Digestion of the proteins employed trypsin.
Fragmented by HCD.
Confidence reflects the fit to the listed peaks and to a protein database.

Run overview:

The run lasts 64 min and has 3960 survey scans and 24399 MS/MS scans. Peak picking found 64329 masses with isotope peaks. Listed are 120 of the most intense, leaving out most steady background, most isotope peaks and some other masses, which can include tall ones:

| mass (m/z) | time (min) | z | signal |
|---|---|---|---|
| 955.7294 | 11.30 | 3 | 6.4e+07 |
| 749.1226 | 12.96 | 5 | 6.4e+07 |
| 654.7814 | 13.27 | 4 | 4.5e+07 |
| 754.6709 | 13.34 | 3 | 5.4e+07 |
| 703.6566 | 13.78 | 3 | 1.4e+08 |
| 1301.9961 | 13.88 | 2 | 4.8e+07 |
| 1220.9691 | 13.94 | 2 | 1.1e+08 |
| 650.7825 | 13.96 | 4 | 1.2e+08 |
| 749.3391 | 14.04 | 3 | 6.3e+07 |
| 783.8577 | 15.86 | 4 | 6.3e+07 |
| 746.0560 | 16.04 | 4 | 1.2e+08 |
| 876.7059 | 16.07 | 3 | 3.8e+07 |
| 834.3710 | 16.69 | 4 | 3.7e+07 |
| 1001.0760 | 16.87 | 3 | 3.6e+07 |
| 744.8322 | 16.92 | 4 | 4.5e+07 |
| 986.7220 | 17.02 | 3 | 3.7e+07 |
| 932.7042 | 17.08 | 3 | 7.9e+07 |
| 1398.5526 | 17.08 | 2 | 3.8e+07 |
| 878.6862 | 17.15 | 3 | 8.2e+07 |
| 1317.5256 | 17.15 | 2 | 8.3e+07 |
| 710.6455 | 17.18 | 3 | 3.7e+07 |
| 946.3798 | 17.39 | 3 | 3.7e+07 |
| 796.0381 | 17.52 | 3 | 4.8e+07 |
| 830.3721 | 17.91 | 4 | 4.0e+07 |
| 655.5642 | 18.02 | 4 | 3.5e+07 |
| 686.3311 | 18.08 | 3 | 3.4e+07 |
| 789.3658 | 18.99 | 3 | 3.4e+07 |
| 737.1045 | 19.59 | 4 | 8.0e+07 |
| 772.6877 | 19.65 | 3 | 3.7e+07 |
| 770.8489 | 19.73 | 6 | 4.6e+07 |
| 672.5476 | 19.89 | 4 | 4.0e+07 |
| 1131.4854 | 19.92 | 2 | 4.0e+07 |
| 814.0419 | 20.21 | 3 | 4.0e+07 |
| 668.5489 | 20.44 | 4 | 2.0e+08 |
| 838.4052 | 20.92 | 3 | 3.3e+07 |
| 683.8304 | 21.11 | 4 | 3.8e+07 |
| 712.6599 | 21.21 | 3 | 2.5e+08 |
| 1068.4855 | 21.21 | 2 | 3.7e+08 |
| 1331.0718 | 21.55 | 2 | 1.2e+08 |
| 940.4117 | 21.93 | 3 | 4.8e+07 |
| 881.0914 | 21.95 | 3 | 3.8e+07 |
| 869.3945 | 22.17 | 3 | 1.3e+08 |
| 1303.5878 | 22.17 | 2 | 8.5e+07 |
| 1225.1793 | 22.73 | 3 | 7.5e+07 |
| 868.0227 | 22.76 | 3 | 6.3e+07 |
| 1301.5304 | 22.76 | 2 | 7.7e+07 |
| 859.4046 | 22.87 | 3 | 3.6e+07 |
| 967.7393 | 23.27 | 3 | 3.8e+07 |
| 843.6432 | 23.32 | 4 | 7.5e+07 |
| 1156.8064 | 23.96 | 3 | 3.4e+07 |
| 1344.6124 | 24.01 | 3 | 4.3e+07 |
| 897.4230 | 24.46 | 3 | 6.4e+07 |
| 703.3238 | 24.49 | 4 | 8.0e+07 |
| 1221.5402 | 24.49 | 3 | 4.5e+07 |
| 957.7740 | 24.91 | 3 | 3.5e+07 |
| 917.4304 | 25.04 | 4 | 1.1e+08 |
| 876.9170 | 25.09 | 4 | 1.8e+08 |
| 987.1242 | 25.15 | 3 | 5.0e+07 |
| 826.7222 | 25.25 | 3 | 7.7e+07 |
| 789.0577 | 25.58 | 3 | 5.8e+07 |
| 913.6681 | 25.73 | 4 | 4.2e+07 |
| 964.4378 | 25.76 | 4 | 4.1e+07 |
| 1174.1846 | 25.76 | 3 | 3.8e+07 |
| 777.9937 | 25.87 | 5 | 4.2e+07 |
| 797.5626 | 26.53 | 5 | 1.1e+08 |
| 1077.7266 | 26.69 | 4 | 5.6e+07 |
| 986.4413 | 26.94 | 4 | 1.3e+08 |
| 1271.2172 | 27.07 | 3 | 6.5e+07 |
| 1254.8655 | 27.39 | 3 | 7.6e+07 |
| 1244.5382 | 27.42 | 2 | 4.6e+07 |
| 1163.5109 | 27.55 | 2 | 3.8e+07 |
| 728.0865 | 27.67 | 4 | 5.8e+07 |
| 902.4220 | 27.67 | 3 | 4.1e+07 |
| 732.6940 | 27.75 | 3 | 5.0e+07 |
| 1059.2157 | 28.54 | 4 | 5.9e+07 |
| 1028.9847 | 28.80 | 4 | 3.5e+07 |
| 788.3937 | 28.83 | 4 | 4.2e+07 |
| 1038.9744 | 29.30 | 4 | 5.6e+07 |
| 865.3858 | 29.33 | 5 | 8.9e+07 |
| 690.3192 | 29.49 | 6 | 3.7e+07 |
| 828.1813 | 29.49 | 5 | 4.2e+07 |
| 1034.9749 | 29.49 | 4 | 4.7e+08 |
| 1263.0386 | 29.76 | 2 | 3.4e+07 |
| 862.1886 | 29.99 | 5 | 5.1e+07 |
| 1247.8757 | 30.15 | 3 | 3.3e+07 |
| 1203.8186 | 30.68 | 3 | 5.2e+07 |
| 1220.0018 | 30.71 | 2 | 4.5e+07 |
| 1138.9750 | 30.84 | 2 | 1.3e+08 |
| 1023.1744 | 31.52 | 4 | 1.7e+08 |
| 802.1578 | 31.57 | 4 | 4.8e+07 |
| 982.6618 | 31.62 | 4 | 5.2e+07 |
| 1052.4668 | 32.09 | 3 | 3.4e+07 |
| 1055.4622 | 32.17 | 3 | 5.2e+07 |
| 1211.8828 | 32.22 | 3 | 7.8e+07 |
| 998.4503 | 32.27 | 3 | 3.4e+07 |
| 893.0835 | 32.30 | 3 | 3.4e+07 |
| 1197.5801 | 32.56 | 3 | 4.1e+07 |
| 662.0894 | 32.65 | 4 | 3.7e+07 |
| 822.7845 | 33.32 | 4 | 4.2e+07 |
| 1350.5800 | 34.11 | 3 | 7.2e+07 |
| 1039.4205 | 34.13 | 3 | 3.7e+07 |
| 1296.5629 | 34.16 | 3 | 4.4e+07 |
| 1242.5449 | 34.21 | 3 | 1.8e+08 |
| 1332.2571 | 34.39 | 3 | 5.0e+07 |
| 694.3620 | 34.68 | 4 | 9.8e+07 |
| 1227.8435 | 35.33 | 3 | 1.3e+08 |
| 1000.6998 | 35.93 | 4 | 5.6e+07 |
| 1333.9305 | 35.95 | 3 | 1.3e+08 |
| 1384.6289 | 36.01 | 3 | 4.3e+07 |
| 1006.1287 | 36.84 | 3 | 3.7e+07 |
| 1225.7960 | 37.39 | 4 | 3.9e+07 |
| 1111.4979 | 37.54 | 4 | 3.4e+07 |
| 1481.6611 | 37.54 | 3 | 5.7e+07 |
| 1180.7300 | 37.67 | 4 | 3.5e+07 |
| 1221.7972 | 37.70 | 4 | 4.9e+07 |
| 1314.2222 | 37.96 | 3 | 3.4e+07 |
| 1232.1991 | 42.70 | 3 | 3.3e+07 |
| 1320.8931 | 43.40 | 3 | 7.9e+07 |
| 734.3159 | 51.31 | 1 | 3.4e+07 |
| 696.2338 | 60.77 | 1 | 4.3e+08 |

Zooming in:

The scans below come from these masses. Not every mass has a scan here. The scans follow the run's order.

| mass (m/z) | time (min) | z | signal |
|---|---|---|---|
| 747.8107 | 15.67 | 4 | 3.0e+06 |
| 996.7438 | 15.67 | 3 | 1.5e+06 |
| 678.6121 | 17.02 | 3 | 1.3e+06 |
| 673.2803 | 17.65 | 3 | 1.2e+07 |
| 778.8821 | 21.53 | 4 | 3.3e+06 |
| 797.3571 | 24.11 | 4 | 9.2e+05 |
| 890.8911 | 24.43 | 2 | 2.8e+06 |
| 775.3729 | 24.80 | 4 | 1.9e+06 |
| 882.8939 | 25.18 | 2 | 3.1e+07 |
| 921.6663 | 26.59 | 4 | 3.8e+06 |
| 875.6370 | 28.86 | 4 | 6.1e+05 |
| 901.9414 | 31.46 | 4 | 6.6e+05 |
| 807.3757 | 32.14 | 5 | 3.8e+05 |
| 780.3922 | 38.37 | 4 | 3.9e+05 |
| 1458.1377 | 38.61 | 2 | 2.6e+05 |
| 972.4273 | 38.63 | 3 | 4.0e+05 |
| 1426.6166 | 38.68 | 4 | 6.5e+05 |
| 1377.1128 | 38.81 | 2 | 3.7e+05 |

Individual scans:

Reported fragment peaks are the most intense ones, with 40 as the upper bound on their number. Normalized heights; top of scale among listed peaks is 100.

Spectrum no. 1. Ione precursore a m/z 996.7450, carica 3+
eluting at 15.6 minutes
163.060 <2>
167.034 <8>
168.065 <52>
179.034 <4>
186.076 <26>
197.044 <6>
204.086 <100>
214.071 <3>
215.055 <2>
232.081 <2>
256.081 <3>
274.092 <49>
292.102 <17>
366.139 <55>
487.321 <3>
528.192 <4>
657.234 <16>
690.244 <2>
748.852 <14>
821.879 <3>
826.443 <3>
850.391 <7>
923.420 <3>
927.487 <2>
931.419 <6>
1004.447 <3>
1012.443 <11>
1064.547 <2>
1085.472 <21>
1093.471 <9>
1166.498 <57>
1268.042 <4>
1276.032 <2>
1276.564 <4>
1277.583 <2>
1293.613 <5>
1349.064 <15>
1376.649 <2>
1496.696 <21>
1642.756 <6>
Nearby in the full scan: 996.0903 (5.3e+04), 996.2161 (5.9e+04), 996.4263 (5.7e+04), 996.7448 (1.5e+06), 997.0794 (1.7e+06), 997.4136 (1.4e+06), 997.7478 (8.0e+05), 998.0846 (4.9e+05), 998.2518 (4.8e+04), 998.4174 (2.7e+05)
Plausible peptides: {"DN[+1694.6027]HTHSDIQVK": 0.90}
Fragment annotation:
163.060 <2> "?"
167.034 <8> "?"
168.065 <52> "oxonium HexNAc-2H2O"
179.034 <4> "?"
186.076 <26> "oxonium HexNAc-H2O"
197.044 <6> "?"
204.086 <100> "oxonium HexNAc"
214.071 <3> "?"
215.055 <2> "?"
232.081 <2> "?"
256.081 <3> "?"
274.092 <49> "oxonium NeuAc-H2O"
292.102 <17> "oxonium NeuAc"
366.139 <55> "oxonium HexHexNAc"
487.321 <3> "y4"
528.192 <4> "oxonium Hex2HexNAc"
657.234 <16> "oxonium HexHexNAcNeuAc"
690.244 <2> "?"
748.852 <14> "Y1 2+"
821.879 <3> "Y1+Fuc 2+"
826.443 <3> "y7"
850.391 <7> "Y2 2+"
923.420 <3> "Y2+Fuc 2+"
927.487 <2> "y8"
931.419 <6> "Y3 2+"
1004.447 <3> "?"
1012.443 <11> "Y4 2+"
1064.547 <2> "y9"
1085.472 <21> "?"
1093.471 <9> "Y5 2+"
1166.498 <57> "?"
1268.042 <4> "?"
1276.032 <2> "?"
1276.564 <4> "?"
1277.583 <2> "?"
1293.613 <5> "Y0"
1349.064 <15> "?"
1376.649 <2> "?"
1496.696 <21> "Y1"
1642.756 <6> "Y1+Fuc"

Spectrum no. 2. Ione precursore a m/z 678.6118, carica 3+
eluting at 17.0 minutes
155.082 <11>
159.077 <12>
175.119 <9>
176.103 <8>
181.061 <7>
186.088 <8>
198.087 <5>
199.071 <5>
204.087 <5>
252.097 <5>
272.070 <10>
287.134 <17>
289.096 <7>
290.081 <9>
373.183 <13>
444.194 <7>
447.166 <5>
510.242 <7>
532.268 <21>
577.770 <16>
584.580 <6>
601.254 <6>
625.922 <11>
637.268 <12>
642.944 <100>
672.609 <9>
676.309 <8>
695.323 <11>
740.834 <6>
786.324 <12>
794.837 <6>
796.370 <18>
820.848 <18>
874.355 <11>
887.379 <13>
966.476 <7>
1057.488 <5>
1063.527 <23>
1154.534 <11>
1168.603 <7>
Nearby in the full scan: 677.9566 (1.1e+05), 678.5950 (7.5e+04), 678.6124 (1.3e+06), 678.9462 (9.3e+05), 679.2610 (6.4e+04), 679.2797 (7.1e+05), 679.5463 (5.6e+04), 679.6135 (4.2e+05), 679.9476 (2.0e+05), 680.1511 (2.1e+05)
Plausible peptides: unknown

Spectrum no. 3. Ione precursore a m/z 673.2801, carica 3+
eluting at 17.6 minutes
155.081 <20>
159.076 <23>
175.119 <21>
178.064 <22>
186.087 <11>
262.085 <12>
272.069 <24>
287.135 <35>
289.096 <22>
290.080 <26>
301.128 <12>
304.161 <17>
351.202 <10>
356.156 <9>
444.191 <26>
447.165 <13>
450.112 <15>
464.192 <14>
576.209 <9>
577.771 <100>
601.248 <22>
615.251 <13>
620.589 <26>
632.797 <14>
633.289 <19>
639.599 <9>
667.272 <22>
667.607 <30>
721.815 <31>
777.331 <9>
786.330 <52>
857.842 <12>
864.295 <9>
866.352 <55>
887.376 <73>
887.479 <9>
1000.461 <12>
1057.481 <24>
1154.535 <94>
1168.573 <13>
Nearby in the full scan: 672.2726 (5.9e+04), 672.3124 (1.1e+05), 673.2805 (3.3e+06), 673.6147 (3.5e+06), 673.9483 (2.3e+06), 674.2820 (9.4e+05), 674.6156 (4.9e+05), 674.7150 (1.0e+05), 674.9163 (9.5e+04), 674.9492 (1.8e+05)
Plausible peptides: {"TGQC[+57.0215]EC[+57.0215]QPGITGQHC[+57.0215]ER": 0.99}
Fragment annotation:
155.081 <20> "int(PG)"
159.076 <23> "b2"
175.119 <21> "y1"
178.064 <22> "?"
186.087 <11> "int(GQ)"
262.085 <12> "int(C[+57.0215]E-CO)"
272.069 <24> "int(C[+57.0215]E-H2O)"
287.135 <35> "b3"
289.096 <22> "int(QC[+57.0215])"
290.080 <26> "int(C[+57.0215]E)"
301.128 <12> "y4 2+"
304.161 <17> "y2"
351.202 <10> "?"
356.156 <9> "y5-H2O 2+"
444.191 <26> "y7 2+"
447.165 <13> "b4"
450.112 <15> "int(C[+57.0215]EC[+57.0215])"
464.192 <14> "y3"
576.209 <9> "b5"
577.771 <100> "y10 2+"
601.248 <22> "y4"
615.251 <13> "?"
620.589 <26> "y15 3+"
632.797 <14> "y11-H2O 2+"
633.289 <19> "y11-NH3 2+"
639.599 <9> "y16 3+"
667.272 <22> "precursor-H2O 3+"
667.607 <30> "precursor-NH3 3+"
721.815 <31> "y12 2+"
777.331 <9> "y13-H2O 2+"
786.330 <52> "y6"
857.842 <12> "b15 2+"
864.295 <9> "b7"
866.352 <55> "y14 2+"
887.376 <73> "y7"
887.479 <9> "?"
1000.461 <12> "y8"
1057.481 <24> "y9"
1154.535 <94> "y10"
1168.573 <13> "?"

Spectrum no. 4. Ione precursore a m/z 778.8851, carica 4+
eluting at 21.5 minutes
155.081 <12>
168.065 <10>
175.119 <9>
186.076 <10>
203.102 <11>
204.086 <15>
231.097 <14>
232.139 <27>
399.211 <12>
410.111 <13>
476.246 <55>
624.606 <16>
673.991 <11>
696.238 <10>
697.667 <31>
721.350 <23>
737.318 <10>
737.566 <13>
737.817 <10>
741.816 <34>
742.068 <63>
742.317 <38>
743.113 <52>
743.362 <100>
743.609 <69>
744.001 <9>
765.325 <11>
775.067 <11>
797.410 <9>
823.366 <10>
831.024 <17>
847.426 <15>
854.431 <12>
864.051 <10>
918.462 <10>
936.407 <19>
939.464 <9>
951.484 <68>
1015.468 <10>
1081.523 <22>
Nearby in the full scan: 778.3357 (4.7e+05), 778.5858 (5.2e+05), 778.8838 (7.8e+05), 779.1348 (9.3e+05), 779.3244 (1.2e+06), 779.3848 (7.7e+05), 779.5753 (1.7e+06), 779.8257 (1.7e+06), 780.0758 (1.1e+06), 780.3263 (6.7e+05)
Plausible peptides: {"TEGAAEAK[+57.0215]AEPPKAPEQEQAAPGPAAGGEAPK": 0.15, "TEGAAEAKAE[+57.0215]PPKAPEQEQAAPGPAAGGEAPK": 0.10, "TEGAAE[+57.0215]AKAEPPKAPEQEQAAPGPAAGGEAPK": 0.10}
Positional isomers that this scan does not fully resolve.
Fragment annotation, assuming the first:
155.081 <12> "?"
168.065 <10> "?"
175.119 <9> "?"
186.076 <10> "?"
203.102 <11> "a2"
204.086 <15> "?"
231.097 <14> "b2"
232.139 <27> "?"
399.211 <12> "y9 2+"
410.111 <13> "?"
476.246 <55> "y11 2+"
624.606 <16> "?"
673.991 <11> "b19 3+"
696.238 <10> "?"
697.667 <31> "b20 3+"
721.350 <23> "b21 3+"
737.318 <10> "?"
737.566 <13> "?"
737.817 <10> "?"
741.816 <34> "?"
742.068 <63> "?"
742.317 <38> "?"
743.113 <52> "?"
743.362 <100> "?"
743.609 <69> "?"
744.001 <9> "?"
765.325 <11> "?"
775.067 <11> "?"
797.410 <9> "y9"
823.366 <10> "?"
831.024 <17> "?"
847.426 <15> "?"
854.431 <12> "y10"
864.051 <10> "?"
918.462 <10> "?"
936.407 <19> "?"
939.464 <9> "?"
951.484 <68> "y11"
1015.468 <10> "b10"
1081.523 <22> "b21 2+"

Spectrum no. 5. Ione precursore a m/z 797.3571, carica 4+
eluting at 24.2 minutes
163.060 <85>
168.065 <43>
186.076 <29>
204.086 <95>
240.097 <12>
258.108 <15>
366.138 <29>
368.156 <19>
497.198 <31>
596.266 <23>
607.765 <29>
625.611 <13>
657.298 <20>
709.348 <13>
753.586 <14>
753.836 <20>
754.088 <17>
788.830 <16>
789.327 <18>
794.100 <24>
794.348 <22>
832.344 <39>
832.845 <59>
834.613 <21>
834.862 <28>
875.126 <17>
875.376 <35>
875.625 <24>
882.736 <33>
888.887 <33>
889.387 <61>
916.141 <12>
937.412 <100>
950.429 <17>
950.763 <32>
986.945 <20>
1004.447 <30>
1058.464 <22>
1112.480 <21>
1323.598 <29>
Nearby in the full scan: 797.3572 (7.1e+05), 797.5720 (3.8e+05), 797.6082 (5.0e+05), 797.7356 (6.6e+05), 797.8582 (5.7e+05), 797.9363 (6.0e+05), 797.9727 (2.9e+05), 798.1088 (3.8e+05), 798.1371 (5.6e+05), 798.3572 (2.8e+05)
Plausible peptides: {"HPYTGPSC[+57.0215]SQVVPVC[+57.0215]RPNPC[+57.0215]QNGATC[+57.0215]SR": 0.60}
Fragment annotation:
163.060 <85> "?"
168.065 <43> "?"
186.076 <29> "?"
204.086 <95> "?"
240.097 <12> "?"
258.108 <15> "?"
366.138 <29> "?"
368.156 <19> "?"
497.198 <31> "?"
596.266 <23> "?"
607.765 <29> "b11 2+"
625.611 <13> "?"
657.298 <20> "b12 2+"
709.348 <13> "?"
753.586 <14> "?"
753.836 <20> "?"
754.088 <17> "?"
788.830 <16> "?"
789.327 <18> "?"
794.100 <24> "?"
794.348 <22> "?"
832.344 <39> "?"
832.845 <59> "?"
834.613 <21> "?"
834.862 <28> "?"
875.126 <17> "?"
875.376 <35> "y8-H2O"
875.625 <24> "?"
882.736 <33> "?"
888.887 <33> "y15 2+"
889.387 <61> "y15 2+ isotope"
916.141 <12> "?"
937.412 <100> "y16 2+"
950.429 <17> "?"
950.763 <32> "?"
986.945 <20> "y17 2+"
1004.447 <30> "?"
1058.464 <22> "?"
1112.480 <21> "?"
1323.598 <29> "b24-H2O 2+"

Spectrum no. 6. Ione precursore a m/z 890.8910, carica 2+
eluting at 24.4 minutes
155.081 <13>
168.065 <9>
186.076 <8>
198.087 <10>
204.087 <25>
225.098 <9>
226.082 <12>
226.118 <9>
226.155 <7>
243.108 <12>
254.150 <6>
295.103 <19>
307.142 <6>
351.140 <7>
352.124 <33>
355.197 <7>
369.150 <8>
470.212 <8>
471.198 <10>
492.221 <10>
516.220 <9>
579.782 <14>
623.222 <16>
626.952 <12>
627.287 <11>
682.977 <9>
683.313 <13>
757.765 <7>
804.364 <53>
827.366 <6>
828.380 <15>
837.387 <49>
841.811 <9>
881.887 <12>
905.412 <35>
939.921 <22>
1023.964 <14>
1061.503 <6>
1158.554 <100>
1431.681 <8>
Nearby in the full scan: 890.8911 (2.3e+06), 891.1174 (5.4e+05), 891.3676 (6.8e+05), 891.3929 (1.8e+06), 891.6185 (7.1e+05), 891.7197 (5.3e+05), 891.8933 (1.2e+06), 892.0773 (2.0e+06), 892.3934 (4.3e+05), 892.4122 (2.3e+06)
Plausible peptides: none found

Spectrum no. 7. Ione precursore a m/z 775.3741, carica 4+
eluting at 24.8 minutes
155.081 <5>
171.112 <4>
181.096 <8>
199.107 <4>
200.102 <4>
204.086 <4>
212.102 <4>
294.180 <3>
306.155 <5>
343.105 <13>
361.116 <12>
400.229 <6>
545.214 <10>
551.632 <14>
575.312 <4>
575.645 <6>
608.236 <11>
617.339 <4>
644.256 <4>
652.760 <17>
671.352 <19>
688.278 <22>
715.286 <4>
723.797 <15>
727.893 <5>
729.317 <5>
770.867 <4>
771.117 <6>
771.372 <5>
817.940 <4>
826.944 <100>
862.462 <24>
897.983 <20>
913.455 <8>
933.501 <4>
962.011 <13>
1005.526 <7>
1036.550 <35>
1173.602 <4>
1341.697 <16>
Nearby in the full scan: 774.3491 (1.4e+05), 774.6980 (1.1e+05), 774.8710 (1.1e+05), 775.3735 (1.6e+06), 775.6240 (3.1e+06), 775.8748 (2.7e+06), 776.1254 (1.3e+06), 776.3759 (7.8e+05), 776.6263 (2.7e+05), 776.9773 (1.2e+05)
Plausible peptides: {"EAC[+57.0215]PNSSASNASGAAAPTLPAHPSTLTHPQR": 0.90}
Fragment annotation:
155.081 <5> "?"
171.112 <4> "int(PT-CO)"
181.096 <8> "int(PT-H2O)"
199.107 <4> "int(PT)"
200.102 <4> "int(GAA)"
204.086 <4> "?"
212.102 <4> "int(PN)"
294.180 <3> "?"
306.155 <5> "int(PAH)"
343.105 <13> "b3-H2O"
361.116 <12> "b3"
400.229 <6> "y3"
545.214 <10> "?"
551.632 <14> "y15 3+"
575.312 <4> "y16 3+"
575.645 <6> "y16 3+ isotope"
608.236 <11> "?"
617.339 <4> "int(PTLPAH)"
644.256 <4> "?"
652.760 <17> "?"
671.352 <19> "y12 2+"
688.278 <22> "?"
715.286 <4> "?"
723.797 <15> "?"
727.893 <5> "y13 2+"
729.317 <5> "?"
770.867 <4> "precursor-H2O 4+"
771.117 <6> "precursor-NH3 4+"
771.372 <5> "precursor-NH3 4+ isotope"
817.940 <4> "y15-H2O 2+"
826.944 <100> "y15 2+"
862.462 <24> "y16 2+"
897.983 <20> "y17 2+"
913.455 <8> "y28 3+"
933.501 <4> "y18 2+"
962.011 <13> "y19 2+"
1005.526 <7> "y20 2+"
1036.550 <35> "y9"
1173.602 <4> "y10"
1341.697 <16> "y12"

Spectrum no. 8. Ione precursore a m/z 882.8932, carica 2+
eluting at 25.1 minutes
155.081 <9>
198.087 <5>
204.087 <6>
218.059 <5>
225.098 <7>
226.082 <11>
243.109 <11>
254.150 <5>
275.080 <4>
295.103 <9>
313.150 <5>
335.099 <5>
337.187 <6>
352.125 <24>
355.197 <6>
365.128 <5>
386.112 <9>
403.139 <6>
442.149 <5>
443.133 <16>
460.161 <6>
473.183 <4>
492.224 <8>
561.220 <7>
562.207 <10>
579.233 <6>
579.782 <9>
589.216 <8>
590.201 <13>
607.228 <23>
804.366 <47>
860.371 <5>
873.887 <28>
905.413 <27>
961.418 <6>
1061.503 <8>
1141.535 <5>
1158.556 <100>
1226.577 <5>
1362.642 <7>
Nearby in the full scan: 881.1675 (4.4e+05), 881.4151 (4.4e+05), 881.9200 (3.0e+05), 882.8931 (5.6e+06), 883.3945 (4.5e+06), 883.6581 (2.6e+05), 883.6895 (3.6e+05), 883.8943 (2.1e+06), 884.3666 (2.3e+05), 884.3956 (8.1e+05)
Plausible peptides: {"QNC[+57.0215]GFPGVTPSQC[+57.0215]ANK": 0.99}
Fragment annotation:
155.081 <9> "int(PG)"
198.087 <5> "?"
204.087 <6> "?"
218.059 <5> "int(C[+57.0215]G)"
225.098 <7> "b2-H2O"
226.082 <11> "b2-NH3"
243.109 <11> "b2"
254.150 <5> "int(PGV)"
275.080 <4> "int(NC[+57.0215])"
295.103 <9> "?"
313.150 <5> "int(PSQ)"
335.099 <5> "?"
337.187 <6> "?"
352.125 <24> "?"
355.197 <6> "int(PGVT)"
365.128 <5> "int(C[+57.0215]GF)"
386.112 <9> "b3-NH3"
403.139 <6> "b3"
442.149 <5> "b4-H2O"
443.133 <16> "b4-NH3"
460.161 <6> "b4"
473.183 <4> "int(PSQC[+57.0215])"
492.224 <8> "y4"
561.220 <7> "?"
562.207 <10> "?"
579.233 <6> "a5"
579.782 <9> "y11 2+"
589.216 <8> "b5-H2O"
590.201 <13> "b5-NH3"
607.228 <23> "b5"
804.366 <47> "y7"
860.371 <5> "b8"
873.887 <28> "precursor-H2O 2+"
905.413 <27> "y8"
961.418 <6> "b9"
1061.503 <8> "y10"
1141.535 <5> "y11-NH3"
1158.556 <100> "y11"
1226.577 <5> "?"
1362.642 <7> "y13"

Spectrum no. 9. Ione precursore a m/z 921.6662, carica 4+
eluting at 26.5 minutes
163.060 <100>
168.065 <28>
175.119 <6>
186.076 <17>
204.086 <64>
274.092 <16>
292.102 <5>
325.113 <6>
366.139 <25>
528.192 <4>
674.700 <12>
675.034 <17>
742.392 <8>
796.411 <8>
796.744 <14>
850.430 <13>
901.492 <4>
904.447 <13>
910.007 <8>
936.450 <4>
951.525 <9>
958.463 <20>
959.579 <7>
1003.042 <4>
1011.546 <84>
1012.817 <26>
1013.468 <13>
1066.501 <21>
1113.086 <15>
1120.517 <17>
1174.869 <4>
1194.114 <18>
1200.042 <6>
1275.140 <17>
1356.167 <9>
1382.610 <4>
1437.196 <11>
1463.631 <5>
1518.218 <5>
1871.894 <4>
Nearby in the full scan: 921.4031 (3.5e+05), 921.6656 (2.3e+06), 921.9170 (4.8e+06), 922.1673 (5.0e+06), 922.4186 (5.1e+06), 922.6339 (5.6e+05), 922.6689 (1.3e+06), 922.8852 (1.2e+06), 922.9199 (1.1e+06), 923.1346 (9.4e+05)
Plausible peptides: unassigned

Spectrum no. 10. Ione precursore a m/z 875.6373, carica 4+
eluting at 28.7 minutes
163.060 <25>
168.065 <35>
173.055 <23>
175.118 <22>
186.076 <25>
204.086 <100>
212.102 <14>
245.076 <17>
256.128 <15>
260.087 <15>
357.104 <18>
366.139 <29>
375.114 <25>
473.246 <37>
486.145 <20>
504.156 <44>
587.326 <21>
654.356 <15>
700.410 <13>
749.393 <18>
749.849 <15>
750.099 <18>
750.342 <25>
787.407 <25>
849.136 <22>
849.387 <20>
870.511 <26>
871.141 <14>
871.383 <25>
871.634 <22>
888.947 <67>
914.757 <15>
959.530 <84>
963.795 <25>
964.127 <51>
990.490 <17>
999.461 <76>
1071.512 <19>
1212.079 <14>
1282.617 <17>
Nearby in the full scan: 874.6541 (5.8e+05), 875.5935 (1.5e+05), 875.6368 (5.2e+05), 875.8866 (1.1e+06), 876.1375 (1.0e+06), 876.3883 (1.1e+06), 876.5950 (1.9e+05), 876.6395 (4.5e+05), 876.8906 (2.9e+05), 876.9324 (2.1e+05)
Plausible peptides: {"DGSDEP[+15.9949]GTAAC[+57.0215]PNGSFHC[+57.0215]TNTGYKPLYIPSNR": 0.40}
Fragment annotation:
163.060 <25> "?"
168.065 <35> "?"
173.055 <23> "b2"
175.118 <22> "y1"
186.076 <25> "?"
204.086 <100> "?"
212.102 <14> "?"
245.076 <17> "?"
256.128 <15> "?"
260.087 <15> "b3"
357.104 <18> "b4-H2O"
366.139 <29> "?"
375.114 <25> "b4"
473.246 <37> "y4"
486.145 <20> "b5-H2O"
504.156 <44> "b5"
587.326 <21> "?"
654.356 <15> "y11 2+"
700.410 <13> "?"
749.393 <18> "y6"
749.849 <15> "?"
750.099 <18> "?"
750.342 <25> "?"
787.407 <25> "?"
849.136 <22> "?"
849.387 <20> "?"
870.511 <26> "?"
871.141 <14> "?"
871.383 <25> "precursor-NH3 4+"
871.634 <22> "precursor-NH3 4+ isotope"
888.947 <67> "?"
914.757 <15> "?"
959.530 <84> "y8"
963.795 <25> "?"
964.127 <51> "?"
990.490 <17> "?"
999.461 <76> "y27 3+"
1071.512 <19> "?"
1212.079 <14> "y21 2+"
1282.617 <17> "?"

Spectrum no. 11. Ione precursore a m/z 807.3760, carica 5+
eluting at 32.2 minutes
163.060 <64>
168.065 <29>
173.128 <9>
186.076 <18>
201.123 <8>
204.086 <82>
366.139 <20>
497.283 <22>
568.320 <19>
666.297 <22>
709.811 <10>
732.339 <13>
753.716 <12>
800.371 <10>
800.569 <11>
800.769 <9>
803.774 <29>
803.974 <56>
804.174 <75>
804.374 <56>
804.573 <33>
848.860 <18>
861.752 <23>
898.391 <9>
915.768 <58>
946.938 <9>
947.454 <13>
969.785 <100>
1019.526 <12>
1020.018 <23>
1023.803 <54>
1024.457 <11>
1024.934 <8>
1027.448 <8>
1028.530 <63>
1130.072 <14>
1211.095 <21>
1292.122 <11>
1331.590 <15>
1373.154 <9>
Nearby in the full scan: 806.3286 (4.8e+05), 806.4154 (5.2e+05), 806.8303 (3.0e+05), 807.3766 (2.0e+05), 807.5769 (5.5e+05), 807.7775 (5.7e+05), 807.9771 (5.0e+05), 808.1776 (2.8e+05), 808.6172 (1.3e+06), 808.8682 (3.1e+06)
Plausible peptides: {"QSPDHPTVGAGVLHITENGPTEVDYSPSDMQDSSLSHK": 0.60}
Fragment annotation:
163.060 <64> "?"
168.065 <29> "?"
173.128 <9> "?"
186.076 <18> "?"
201.123 <8> "?"
204.086 <82> "?"
366.139 <20> "?"
497.283 <22> "?"
568.320 <19> "?"
666.297 <22> "y12 2+"
709.811 <10> "y13 2+"
732.339 <13> "?"
753.716 <12> "?"
800.371 <10> "?"
800.569 <11> "?"
800.769 <9> "?"
803.774 <29> "precursor-H2O 5+"
803.974 <56> "precursor-NH3 5+"
804.174 <75> "precursor-NH3 5+ isotope"
804.374 <56> "precursor-NH3 5+ 2nd isotope"
804.573 <33> "precursor-NH3 5+ 3rd isotope"
848.860 <18> "y15 2+"
861.752 <23> "?"
898.391 <9> "y16 2+"
915.768 <58> "?"
946.938 <9> "?"
947.454 <13> "b19-NH3 2+"
969.785 <100> "?"
1019.526 <12> "?"
1020.018 <23> "?"
1023.803 <54> "?"
1024.457 <11> "?"
1024.934 <8> "?"
1027.448 <8> "?"
1028.530 <63> "?"
1130.072 <14> "?"
1211.095 <21> "?"
1292.122 <11> "?"
1331.590 <15> "y12"
1373.154 <9> "?"

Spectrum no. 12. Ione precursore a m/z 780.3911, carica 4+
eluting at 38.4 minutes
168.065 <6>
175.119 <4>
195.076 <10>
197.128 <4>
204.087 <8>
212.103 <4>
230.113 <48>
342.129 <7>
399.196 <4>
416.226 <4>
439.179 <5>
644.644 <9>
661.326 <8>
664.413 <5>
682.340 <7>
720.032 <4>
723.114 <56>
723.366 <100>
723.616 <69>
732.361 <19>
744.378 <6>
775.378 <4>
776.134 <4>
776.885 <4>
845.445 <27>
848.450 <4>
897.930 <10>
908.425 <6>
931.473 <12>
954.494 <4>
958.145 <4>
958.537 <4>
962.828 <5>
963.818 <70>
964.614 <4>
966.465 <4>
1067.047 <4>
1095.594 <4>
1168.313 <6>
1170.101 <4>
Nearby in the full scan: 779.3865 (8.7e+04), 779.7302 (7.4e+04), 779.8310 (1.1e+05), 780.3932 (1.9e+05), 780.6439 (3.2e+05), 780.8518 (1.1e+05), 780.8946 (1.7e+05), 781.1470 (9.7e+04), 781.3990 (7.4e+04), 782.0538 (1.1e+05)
Plausible peptides: {"TQPPEDISC[+57.0215]IAWNRQVQHILASASPSGR": 0.90}
Fragment annotation:
168.065 <6> "?"
175.119 <4> "y1"
195.076 <10> "?"
197.128 <4> "?"
204.087 <8> "?"
212.103 <4> "b2-H2O"
230.113 <48> "b2"
342.129 <7> "int(PED)"
399.196 <4> "y4-NH3"
416.226 <4> "y4"
439.179 <5> "int(PPED)"
644.644 <9> "?"
661.326 <8> "y7"
664.413 <5> "?"
682.340 <7> "?"
720.032 <4> "?"
723.114 <56> "y26 4+"
723.366 <100> "y26 4+ isotope"
723.616 <69> "y26 4+ 2nd isotope"
732.361 <19> "y8"
744.378 <6> "?"
775.378 <4> "?"
776.134 <4> "precursor-NH3 4+"
776.885 <4> "?"
845.445 <27> "y9"
848.450 <4> "?"
897.930 <10> "?"
908.425 <6> "?"
931.473 <12> "y25 3+"
954.494 <4> "?"
958.145 <4> "?"
958.537 <4> "y10"
962.828 <5> "?"
963.818 <70> "y26 3+"
964.614 <4> "?"
966.465 <4> "?"
1067.047 <4> "?"
1095.594 <4> "y11"
1168.313 <6> "?"
1170.101 <4> "?"

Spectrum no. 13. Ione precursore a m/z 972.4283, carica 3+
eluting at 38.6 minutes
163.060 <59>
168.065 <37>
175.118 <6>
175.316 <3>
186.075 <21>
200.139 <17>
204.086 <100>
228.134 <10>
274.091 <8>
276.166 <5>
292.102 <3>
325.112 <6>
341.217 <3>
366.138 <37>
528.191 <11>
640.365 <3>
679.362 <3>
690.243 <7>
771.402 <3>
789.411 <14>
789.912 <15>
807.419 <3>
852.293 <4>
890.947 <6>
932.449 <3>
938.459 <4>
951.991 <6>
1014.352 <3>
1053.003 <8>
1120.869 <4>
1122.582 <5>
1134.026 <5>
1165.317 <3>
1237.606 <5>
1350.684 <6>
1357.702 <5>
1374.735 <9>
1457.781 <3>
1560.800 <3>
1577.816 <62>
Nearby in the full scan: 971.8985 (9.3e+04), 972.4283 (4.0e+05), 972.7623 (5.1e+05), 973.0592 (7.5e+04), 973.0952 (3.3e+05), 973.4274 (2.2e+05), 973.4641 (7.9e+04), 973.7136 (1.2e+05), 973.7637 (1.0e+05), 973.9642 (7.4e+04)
Plausible peptides: {"NILDALMLNTTR, glycosylated (about 1541 Da of glycan, composition uncertain)": 0.90}
Fragment annotation:
163.060 <59> "?"
168.065 <37> "oxonium HexNAc-2H2O"
175.118 <6> "y1"
175.316 <3> "?"
186.075 <21> "oxonium HexNAc-H2O"
200.139 <17> "a2"
204.086 <100> "oxonium HexNAc"
228.134 <10> "b2"
274.091 <8> "?"
276.166 <5> "y2"
292.102 <3> "?"
325.112 <6> "?"
341.217 <3> "b3"
366.138 <37> "oxonium HexHexNAc"
528.191 <11> "oxonium Hex2HexNAc"
640.365 <3> "b6"
679.362 <3> "?"
690.243 <7> "?"
771.402 <3> "b7"
789.411 <14> "Y1 2+"
789.912 <15> "Y1 2+ isotope"
807.419 <3> "?"
852.293 <4> "?"
890.947 <6> "Y2 2+"
932.449 <3> "?"
938.459 <4> "?"
951.991 <6> "?"
1014.352 <3> "?"
1053.003 <8> "Y4 2+"
1120.869 <4> "?"
1122.582 <5> "?"
1134.026 <5> "Y5 2+"
1165.317 <3> "?"
1237.606 <5> "?"
1350.684 <6> "?"
1357.702 <5> "?"
1374.735 <9> "Y0"
1457.781 <3> "?"
1560.800 <3> "?"
1577.816 <62> "Y1"

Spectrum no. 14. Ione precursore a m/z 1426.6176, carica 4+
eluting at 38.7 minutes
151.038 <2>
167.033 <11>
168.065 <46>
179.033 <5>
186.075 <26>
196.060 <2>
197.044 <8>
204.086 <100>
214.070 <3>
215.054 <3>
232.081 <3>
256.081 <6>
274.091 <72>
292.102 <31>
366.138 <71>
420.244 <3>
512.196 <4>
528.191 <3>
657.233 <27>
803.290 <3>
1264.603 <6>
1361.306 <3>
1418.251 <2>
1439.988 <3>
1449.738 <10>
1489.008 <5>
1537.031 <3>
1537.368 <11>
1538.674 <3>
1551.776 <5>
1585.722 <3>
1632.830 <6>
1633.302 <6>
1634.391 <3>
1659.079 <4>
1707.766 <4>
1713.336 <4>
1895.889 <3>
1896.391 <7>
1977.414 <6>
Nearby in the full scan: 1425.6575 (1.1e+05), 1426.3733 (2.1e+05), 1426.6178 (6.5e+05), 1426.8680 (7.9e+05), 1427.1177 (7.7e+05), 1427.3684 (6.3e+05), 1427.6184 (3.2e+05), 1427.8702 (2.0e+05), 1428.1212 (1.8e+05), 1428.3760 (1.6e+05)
Plausible peptides: no confident match

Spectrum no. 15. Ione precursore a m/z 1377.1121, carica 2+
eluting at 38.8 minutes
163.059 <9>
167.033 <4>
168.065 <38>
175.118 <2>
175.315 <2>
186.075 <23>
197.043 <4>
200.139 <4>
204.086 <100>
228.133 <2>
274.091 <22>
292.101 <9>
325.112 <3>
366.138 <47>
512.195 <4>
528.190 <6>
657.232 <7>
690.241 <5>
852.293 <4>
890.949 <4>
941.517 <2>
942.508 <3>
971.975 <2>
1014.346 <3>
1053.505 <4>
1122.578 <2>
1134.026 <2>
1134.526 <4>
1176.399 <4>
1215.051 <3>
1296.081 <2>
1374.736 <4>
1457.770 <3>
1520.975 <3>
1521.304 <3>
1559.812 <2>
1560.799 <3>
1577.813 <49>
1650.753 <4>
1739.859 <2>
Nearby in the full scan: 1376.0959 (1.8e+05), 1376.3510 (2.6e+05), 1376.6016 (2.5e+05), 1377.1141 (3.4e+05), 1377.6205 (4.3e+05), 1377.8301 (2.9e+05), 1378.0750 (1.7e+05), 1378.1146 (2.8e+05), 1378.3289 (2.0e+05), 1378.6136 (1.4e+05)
Plausible peptides: no confident match

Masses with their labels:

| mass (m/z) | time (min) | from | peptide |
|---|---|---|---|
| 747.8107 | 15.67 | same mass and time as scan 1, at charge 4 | DN[+1694.6027]HTHSDIQVK |
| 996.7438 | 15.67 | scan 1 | DN[+1694.6027]HTHSDIQVK |
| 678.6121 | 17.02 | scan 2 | unknown |
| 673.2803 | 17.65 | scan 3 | TGQC[+57.0215]EC[+57.0215]QPGITGQHC[+57.0215]ER |
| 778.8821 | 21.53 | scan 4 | TEGAAEAK[+57.0215]AEPPKAPEQEQAAPGPAAGGEAPK (only a guess) |
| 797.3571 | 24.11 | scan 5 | HPYTGPSC[+57.0215]SQVVPVC[+57.0215]RPNPC[+57.0215]QNGATC[+57.0215]SR (uncertain) |
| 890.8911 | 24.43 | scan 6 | unknown |
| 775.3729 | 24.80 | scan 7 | EAC[+57.0215]PNSSASNASGAAAPTLPAHPSTLTHPQR |
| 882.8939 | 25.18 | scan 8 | QNC[+57.0215]GFPGVTPSQC[+57.0215]ANK |
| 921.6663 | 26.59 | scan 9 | unknown |
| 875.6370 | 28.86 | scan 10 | DGSDEP[+15.9949]GTAAC[+57.0215]PNGSFHC[+57.0215]TNTGYKPLYIPSNR (only a guess) |
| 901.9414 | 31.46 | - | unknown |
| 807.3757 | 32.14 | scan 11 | QSPDHPTVGAGVLHITENGPTEVDYSPSDMQDSSLSHK (uncertain) |
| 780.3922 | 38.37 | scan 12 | TQPPEDISC[+57.0215]IAWNRQVQHILASASPSGR |
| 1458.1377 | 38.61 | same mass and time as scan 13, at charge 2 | NILDALMLNTTR, glycosylated (about 1541 Da of glycan, composition uncertain) |
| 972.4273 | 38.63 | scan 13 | NILDALMLNTTR carrying about 1541 Da of N-glycan of unsettled composition |
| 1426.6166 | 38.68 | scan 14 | unknown |
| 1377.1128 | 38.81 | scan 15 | unknown |